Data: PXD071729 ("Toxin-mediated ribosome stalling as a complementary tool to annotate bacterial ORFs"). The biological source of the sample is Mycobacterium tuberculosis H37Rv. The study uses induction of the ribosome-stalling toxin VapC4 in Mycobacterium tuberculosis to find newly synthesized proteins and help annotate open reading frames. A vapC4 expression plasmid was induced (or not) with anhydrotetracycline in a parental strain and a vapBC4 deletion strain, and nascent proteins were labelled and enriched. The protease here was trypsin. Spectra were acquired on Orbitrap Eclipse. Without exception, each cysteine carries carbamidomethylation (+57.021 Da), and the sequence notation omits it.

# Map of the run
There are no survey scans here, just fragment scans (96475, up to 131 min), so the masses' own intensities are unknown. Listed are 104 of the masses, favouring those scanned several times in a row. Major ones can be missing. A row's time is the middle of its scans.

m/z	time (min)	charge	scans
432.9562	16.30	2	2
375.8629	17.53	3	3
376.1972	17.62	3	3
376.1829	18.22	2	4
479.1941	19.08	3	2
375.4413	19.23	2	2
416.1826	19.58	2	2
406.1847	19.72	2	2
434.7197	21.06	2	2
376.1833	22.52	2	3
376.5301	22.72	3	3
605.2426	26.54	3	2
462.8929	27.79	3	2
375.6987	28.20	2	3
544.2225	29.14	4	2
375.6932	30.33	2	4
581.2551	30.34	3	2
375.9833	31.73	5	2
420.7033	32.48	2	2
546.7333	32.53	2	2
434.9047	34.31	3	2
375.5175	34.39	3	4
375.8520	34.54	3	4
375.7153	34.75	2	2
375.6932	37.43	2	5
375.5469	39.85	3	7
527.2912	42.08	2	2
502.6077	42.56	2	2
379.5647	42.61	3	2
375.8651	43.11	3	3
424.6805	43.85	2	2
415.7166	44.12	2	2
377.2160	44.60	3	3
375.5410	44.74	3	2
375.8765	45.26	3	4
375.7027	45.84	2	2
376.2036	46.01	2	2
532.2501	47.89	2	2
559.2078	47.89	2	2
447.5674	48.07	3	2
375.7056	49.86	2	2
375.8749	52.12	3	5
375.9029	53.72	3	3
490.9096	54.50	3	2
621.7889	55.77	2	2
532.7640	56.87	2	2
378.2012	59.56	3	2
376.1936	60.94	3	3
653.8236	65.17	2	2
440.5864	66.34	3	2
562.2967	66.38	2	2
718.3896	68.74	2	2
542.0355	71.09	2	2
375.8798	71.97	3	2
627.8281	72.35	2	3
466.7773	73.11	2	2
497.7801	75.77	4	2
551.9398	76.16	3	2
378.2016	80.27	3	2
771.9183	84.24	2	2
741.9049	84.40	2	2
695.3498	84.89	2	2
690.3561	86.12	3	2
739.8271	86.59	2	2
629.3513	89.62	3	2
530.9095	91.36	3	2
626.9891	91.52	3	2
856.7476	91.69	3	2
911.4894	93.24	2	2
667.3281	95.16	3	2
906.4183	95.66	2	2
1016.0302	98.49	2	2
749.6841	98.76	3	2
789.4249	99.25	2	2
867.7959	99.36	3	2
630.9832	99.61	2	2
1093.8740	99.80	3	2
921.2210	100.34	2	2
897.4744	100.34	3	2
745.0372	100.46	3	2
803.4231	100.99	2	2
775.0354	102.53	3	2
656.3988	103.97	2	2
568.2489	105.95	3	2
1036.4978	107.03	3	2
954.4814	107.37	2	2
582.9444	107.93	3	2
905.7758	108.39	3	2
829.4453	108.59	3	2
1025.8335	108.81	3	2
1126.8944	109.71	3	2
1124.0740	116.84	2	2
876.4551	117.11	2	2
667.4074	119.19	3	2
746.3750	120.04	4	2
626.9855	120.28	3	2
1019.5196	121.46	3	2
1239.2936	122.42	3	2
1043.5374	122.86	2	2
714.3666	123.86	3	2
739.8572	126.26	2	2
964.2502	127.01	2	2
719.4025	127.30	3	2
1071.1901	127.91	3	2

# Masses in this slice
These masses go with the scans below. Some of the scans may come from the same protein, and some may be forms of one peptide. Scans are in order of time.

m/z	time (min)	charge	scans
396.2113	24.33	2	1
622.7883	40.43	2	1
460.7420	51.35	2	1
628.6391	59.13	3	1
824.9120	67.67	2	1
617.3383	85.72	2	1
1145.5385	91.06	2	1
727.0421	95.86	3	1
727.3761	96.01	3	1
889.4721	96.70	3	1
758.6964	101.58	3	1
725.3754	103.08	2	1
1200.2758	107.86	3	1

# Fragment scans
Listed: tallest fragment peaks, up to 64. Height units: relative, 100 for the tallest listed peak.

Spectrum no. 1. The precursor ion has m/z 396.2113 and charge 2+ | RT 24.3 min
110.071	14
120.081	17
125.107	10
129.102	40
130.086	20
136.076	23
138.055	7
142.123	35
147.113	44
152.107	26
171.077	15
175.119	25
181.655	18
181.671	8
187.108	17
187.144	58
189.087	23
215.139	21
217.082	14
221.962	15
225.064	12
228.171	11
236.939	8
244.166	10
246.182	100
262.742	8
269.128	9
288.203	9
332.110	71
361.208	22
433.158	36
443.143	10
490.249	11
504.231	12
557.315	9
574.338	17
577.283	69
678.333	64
Matched peaks:
ion	m/z
y1-H2O	129.102
y1-NH3	130.086
y1	147.113
internal TS-H2O	171.077
a2	187.144
internal TS	189.087
b2	215.139
internal SE	217.082
y2-H2O	228.171
y2	246.182
internal SED	332.110
y3	361.208
internal TSED	433.158
y4	490.249
y5	577.283
y6	678.333
Putative peptide: LTSEDVK
Estimated probability: 99%
Source protein: Lipoprotein LprA (lprA, P9WK55)

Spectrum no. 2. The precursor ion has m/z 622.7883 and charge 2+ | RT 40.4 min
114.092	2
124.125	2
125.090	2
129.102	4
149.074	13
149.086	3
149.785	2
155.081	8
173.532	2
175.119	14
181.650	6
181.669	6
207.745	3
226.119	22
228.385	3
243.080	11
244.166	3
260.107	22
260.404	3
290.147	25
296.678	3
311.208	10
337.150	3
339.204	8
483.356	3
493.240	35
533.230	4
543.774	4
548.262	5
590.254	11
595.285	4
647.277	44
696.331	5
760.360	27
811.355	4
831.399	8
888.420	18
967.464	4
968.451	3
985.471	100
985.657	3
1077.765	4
Matched peaks:
ion	m/z
internal PG	155.081
y1	175.119
internal QP	226.119
b2-NH3	243.080
b2	260.107
y2	290.147
internal PGAL	339.204
y11^2+	493.240
y5	533.230
y12-H2O^2+	548.262
y6	590.254
y7	647.277
y8	760.360
y9	831.399
y10	888.420
y11-H2O	967.464
y11-NH3	968.451
y11	985.471
Putative peptide: MQPGALGGGADDR
Estimated probability: 99%
Source protein: propanoyl-CoA C-acyltransferase (ltp1, O33332)

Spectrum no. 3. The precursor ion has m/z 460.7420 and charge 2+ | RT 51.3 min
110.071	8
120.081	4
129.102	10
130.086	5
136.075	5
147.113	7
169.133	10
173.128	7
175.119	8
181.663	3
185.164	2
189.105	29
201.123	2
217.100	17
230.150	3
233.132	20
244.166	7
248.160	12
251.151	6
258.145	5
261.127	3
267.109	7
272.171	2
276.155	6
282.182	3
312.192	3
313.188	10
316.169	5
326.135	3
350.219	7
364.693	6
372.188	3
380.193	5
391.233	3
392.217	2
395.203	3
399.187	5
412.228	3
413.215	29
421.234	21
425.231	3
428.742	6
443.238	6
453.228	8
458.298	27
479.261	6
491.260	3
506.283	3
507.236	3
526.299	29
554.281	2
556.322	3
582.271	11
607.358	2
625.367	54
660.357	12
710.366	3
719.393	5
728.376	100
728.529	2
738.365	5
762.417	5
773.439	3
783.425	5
Matched peaks:
ion	m/z
y1-H2O	129.102
y1-NH3	130.086
y1	147.113
y2-H2O	230.150
a2	233.132
y2	248.160
b2	261.127
b4-CH4SO	399.187
parent-CH4SO^2+	428.742
y4	458.298
y6	660.357
y7	773.439
Putative peptide: M(ox)ISDPLTK
Estimated probability: 90%
Source protein: propanoyl-CoA C-acyltransferase (ltp1, O33332)

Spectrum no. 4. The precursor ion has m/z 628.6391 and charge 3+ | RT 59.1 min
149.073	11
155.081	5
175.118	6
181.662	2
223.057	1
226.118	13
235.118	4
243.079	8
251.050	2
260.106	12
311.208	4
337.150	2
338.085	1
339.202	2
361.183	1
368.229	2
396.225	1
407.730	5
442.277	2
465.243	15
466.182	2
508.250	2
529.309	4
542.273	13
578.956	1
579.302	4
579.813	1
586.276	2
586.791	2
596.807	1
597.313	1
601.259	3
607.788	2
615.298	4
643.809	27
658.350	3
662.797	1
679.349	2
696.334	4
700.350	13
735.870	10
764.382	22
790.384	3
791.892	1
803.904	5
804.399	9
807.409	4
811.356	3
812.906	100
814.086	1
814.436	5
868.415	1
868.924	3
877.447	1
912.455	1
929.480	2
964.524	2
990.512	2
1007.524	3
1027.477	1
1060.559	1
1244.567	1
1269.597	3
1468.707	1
Relative to scan 2, the neutral mass is about 639.33 Da heavier. Shared peaks include scan 2's b2 and y1. Moved by the same mass, divided by the ion's charge: that scan's y2 to 929.480 (y8 here), y11^2+ to 812.906 (y17^2+ here).
Matched peaks:
ion	m/z
internal PG	155.081
y1	175.118
internal QP	226.118
b2-NH3	243.079
b2	260.106
internal PGAL	339.202
internal PGALG	396.225
y7^2+	407.730
y4	442.277
y8^2+	465.243
y5	529.309
y17^3+	542.273
y11^2+	586.791
y12^2+	615.298
y13^2+	643.809
y6	658.350
y14^2+	700.350
y15^2+	735.870
y16^2+	764.382
y17-H2O^2+	803.904
y17-NH3^2+	804.399
y17^2+	812.906
y18-NH3^2+	868.415
y8-NH3	912.455
y8	929.480
y9-NH3	1027.477
Putative peptide: MQPGALGGGADDRESPLGR
Estimated probability: 99%
Source protein: propanoyl-CoA C-acyltransferase (ltp1, O33332)

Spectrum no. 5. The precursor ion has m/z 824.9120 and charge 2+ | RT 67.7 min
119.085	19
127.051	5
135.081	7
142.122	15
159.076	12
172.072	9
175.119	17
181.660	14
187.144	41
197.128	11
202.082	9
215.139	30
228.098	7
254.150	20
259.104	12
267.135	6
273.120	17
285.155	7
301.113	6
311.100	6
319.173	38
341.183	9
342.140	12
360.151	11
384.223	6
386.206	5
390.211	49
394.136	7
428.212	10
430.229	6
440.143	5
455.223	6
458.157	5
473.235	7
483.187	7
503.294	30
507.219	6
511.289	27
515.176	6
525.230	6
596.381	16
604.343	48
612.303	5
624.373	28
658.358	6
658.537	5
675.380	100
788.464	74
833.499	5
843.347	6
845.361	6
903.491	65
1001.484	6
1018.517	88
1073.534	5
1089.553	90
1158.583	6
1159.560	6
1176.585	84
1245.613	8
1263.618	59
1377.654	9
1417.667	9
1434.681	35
Matched peaks:
ion	m/z
internal TG	159.076
internal GN	172.072
y1	175.119
a2	187.144
b2-H2O	197.128
internal NS	202.082
b2	215.139
b3-H2O	254.150
internal GNS	259.104
internal TGN	273.120
y3	319.173
internal TGNS	360.151
b4	386.206
y4	390.211
b5-H2O	455.223
b5	473.235
y5	503.294
y6	604.343
y7-NH3	658.358
y7	675.380
y8	788.464
b9-H2O	843.347
y9	903.491
y10-NH3	1001.484
y10	1018.517
y11	1089.553
y12-H2O	1158.583
y12-NH3	1159.560
y12	1176.585
y13-H2O	1245.613
y13	1263.618
y14	1377.654
y15-NH3	1417.667
y15	1434.681
Putative peptide: ITGNSSADDIATLAGSR
Estimated probability: 99%
Source protein: Lipoprotein LprA (lprA, P9WK55)

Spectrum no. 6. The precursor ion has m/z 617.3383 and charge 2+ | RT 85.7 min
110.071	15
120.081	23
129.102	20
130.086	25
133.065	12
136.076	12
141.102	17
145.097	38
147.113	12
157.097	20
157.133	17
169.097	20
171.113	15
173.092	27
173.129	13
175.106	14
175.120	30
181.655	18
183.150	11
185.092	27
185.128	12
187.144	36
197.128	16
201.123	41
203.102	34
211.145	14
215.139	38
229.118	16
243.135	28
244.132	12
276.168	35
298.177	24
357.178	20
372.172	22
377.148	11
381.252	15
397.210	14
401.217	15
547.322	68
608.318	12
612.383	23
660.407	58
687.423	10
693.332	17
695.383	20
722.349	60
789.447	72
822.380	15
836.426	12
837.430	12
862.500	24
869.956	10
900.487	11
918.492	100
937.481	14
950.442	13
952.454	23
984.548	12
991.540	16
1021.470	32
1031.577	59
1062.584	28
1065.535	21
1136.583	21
Matched peaks: -
Putative peptide: unknown

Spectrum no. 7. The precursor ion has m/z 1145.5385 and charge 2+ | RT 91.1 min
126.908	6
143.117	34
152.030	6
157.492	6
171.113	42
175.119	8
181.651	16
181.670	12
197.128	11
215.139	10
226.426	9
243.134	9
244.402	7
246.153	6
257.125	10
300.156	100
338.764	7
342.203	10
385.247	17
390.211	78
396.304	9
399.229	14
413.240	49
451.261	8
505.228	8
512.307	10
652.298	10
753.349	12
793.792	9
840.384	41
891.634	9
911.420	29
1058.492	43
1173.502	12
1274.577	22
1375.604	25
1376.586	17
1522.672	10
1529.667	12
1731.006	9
Matched peaks:
ion	m/z
a2	143.117
b2	171.113
y1	175.119
internal EI-CO	215.139
internal EI	243.134
y2	246.153
internal GQA	257.125
b3	300.156
internal VEI	342.203
a4	385.247
y4	390.211
b4	413.240
y5	505.228
b5	512.307
y6	652.298
y7	753.349
y8	840.384
y9	911.420
y10	1058.492
y11	1173.502
y12	1274.577
y13	1375.604
y14	1522.672
Putative peptide: AVEIVGQAM(ox)TTDFASTFDGSAR
Estimated probability: 99%
Source protein: propanoyl-CoA C-acyltransferase (ltp1, O33332)

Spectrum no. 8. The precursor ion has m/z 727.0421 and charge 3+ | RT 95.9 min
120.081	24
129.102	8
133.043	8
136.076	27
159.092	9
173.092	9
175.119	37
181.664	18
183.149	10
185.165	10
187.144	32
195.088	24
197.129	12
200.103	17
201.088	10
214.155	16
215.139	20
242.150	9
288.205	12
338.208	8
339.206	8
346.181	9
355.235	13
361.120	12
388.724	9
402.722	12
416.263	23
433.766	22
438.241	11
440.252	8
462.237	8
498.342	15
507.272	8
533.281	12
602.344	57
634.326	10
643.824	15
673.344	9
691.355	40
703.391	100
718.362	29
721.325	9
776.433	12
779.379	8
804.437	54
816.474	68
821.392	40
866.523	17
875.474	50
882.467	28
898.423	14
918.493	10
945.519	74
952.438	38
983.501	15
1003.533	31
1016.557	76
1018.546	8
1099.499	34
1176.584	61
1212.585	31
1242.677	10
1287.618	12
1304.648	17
Matched peaks:
ion	m/z
immonium C(cam)	133.043
immonium W	159.092
internal AT	173.092
y1	175.119
internal LT-CO	187.144
b2	195.088
internal LT-H2O	197.129
internal AQ	200.103
internal AE	201.088
internal QL-CO	214.155
internal LT	215.139
internal QL	242.150
y2	288.205
internal PLGA	339.206
b8^2+	346.181
internal CAE	361.120
b9^2+	402.722
y3	416.263
b10^2+	438.241
internal PLGAT	440.252
b6	533.281
y4	602.344
b7	634.326
y10-H2O^2+	643.824
b8-H2O	673.344
b8	691.355
y5	703.391
b9	804.437
y6	816.474
b10	875.474
y7	945.519
b11	1003.533
y8	1016.557
y9	1176.584
y10-NH3	1287.618
y10	1304.648
Putative peptide: GHPLGATGLAQCAELTWQLR
Estimated probability: 99%
Source protein: propanoyl-CoA C-acyltransferase (ltp1, O33332)

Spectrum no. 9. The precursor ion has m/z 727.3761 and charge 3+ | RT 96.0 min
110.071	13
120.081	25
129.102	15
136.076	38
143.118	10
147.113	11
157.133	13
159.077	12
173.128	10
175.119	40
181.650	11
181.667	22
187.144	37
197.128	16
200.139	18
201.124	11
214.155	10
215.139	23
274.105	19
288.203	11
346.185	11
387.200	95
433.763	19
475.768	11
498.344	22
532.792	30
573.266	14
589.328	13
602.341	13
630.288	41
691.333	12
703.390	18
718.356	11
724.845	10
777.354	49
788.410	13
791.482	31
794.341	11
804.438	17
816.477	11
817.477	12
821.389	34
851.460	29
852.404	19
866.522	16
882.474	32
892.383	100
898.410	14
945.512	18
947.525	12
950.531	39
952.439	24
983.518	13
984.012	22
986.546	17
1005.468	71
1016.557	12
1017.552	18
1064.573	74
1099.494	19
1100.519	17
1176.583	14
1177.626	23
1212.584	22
Matched peaks:
ion	m/z
immonium H	110.071
y1	175.119
y2	288.203
b8^2+	346.185
y4	602.341
y5	703.390
b9	804.438
y6	816.477
y6 13C	817.477
y7	945.512
y18-H2O^2+	984.012
y8	1016.557
y8 13C	1017.552
y9	1176.583
Putative peptide: GHPLGATGLAQCAELTWQLR via the M+1 peak
Estimated probability: 90%
Source protein: propanoyl-CoA C-acyltransferase (ltp1, O33332)

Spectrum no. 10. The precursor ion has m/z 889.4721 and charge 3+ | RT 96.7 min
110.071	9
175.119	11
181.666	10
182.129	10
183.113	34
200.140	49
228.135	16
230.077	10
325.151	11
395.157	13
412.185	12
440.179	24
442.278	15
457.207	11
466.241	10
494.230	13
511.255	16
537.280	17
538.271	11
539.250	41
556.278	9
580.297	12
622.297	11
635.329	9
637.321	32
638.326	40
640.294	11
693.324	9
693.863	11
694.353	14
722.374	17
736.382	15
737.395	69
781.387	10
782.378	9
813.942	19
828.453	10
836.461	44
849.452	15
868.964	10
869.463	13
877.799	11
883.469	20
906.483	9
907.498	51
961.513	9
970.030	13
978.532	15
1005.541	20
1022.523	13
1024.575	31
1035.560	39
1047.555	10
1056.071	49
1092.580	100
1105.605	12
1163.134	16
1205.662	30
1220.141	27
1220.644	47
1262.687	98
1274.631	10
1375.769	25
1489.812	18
Matched peaks:
ion	m/z
immonium H	110.071
y1	175.119
a2	200.140
b2	228.135
internal DN	230.077
b3-H2O	325.151
b4-NH3	440.179
b4	457.207
y3	466.241
y4	537.280
b5-NH3	539.250
b5	556.278
b11-H2O^2+	580.297
b12-H2O^2+	637.321
y5	638.326
b6-NH3	640.294
b13-H2O^2+	693.863
b13-NH3^2+	694.353
b14-H2O^2+	722.374
y6	737.395
b8-H2O	781.387
y16^2+	813.942
y7	836.461
y17-H2O^2+	868.964
y17-NH3^2+	869.463
parent-H2O^3+	883.469
y8	907.498
y9-NH3	961.513
y19^2+	970.030
y9	978.532
y20^2+	1005.541
b10-H2O	1022.523
y10	1035.560
y21-NH3^2+	1047.555
y21^2+	1056.071
y11	1092.580
y22^2+	1105.605
y12	1205.662
y24^2+	1220.141
y24^2+ 13C	1220.644
y13	1262.687
y14	1375.769
y15	1489.812
Putative peptide: QVDNVTAALQHNIGLGGAAVVTAYQR
Estimated probability: 99%
Source protein: propanoyl-CoA C-acyltransferase (ltp1, O33332)

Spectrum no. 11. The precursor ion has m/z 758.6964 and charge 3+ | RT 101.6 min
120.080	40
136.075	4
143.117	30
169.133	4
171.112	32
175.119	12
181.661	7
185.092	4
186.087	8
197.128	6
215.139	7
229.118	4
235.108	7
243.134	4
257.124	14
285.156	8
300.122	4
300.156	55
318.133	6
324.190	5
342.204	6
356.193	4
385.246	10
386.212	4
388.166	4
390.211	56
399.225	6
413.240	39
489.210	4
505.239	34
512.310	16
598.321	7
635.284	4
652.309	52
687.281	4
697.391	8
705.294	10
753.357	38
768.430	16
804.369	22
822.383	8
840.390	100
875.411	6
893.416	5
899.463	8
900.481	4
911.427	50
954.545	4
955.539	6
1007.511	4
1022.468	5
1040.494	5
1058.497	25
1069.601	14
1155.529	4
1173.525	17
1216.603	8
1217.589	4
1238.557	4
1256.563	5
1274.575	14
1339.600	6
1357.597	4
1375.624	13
Relative to scan 7, this peptide measures about 16.00 Da lighter. Shared peaks include scan 7's y6, y7, y8, y9, y10, y11, y12 and y13.
Matched peaks:
ion	m/z
immonium F	120.080
a2	143.117
b2	171.112
y1	175.119
internal GQ	186.087
internal EI-CO	215.139
internal VE	229.118
internal EI	243.134
internal GQA	257.124
internal VGQ	285.156
internal TTD-H2O	300.122
b3	300.156
internal TTD	318.133
internal VEI	342.204
internal VGQA	356.193
a4	385.246
internal GQAM	388.166
y4	390.211
internal EIVG	399.225
b4	413.240
y5	505.239
b5	512.310
y6-NH3	635.284
y6	652.309
b7	697.391
y7	753.357
b8	768.430
y8-H2O	822.383
y8	840.390
y9-H2O	893.416
b9	899.463
y9	911.427
y10-H2O	1040.494
y10	1058.497
y11	1173.525
b12	1216.603
y12-H2O	1256.563
y12	1274.575
y13-H2O	1357.597
y13	1375.624
Putative peptide: AVEIVGQAMTTDFASTFDGSAR
Estimated probability: 99%
Source protein: propanoyl-CoA C-acyltransferase (ltp1, O33332)

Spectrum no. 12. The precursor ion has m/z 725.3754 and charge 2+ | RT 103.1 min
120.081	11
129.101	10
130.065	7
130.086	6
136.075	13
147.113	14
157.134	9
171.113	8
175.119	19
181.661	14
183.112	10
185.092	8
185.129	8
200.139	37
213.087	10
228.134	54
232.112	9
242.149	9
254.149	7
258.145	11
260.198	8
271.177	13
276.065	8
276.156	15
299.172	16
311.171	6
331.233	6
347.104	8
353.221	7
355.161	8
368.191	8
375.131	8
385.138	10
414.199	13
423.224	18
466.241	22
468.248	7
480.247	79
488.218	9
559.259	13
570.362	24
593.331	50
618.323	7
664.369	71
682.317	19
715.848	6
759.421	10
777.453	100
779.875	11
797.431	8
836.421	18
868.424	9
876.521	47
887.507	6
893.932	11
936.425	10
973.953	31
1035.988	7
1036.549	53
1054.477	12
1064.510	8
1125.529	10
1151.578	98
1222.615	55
Matched peaks:
ion	m/z
immonium F	120.081
y1-H2O	129.101
y1-NH3	130.086
y1	147.113
internal LA-CO	157.134
internal GL	171.113
internal LA	185.129
a3	200.139
b3	228.134
internal GLA	242.149
y2-H2O	258.145
a4	271.177
internal DC	276.065
y2	276.156
b4	299.172
internal ADC	347.104
internal DCV	375.131
b5	414.199
y3	423.224
y4	480.247
internal DCVL	488.218
y5	593.331
y6	664.369
y7	777.453
y8	876.521
y9	1036.549
y10	1151.578
y11	1222.615
Putative peptide: GGLADCVLALGFEK
Estimated probability: 99%
Source protein: propanoyl-CoA C-acyltransferase (ltp1, O33332)

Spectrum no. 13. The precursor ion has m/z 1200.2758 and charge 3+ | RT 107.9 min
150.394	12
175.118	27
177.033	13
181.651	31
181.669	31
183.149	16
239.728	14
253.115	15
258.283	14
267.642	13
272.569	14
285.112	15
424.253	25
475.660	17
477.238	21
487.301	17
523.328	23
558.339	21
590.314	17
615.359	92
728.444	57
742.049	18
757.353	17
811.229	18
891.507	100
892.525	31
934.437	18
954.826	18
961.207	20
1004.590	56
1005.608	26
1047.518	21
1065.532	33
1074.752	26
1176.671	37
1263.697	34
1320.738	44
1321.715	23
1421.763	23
Matched peaks:
ion	m/z
y1	175.118
b4	477.238
y4	487.301
internal PIVNV	523.328
y5	558.339
b5	590.314
y6	615.359
y7	728.444
y8	891.507
b9-H2O	934.437
y9	1004.590
b10-H2O	1047.518
b10	1065.532
y11	1176.671
y12	1263.697
y13	1320.738
y14	1421.763
Putative peptide: ALYELGM(ox)TGIPIVNVNNNCSTGSTALYLGAQAIR via the M+1 peak
Estimated probability: 85%
Source protein: propanoyl-CoA C-acyltransferase (ltp1, O33332)

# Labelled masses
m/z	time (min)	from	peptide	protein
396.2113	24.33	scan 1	LTSEDVK	lprA
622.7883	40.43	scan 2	MQPGALGGGADDR	ltp1
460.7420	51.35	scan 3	M(ox)ISDPLTK	ltp1
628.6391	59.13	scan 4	MQPGALGGGADDRESPLGR	ltp1
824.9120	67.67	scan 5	ITGNSSADDIATLAGSR	lprA
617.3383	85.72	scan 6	unknown	-
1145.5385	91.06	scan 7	AVEIVGQAM(ox)TTDFASTFDGSAR	ltp1
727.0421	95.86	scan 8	GHPLGATGLAQCAELTWQLR	ltp1
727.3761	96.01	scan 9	GHPLGATGLAQCAELTWQLR via the M+1 peak	ltp1
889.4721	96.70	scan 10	QVDNVTAALQHNIGLGGAAVVTAYQR	ltp1
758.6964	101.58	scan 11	AVEIVGQAMTTDFASTFDGSAR	ltp1
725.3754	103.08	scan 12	GGLADCVLALGFEK	ltp1
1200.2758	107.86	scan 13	ALYELGM(ox)TGIPIVNVNNNCSTGSTALYLGAQAIR via the M+1 peak	ltp1

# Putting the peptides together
- Scans 1 and 5: 2 peptides of Lipoprotein LprA (lprA, P9WK55). These scans cover residues 175-198 of its 244 residues.
- Scans 2, 3, 4, 7, 8, 9, 10, 11, 12 and 13: 8 peptides of propanoyl-CoA C-acyltransferase (ltp1, O33332). These scans cover residues 71-137, 208-215, 245-266, 347-366 and 373-398 of its 401 residues.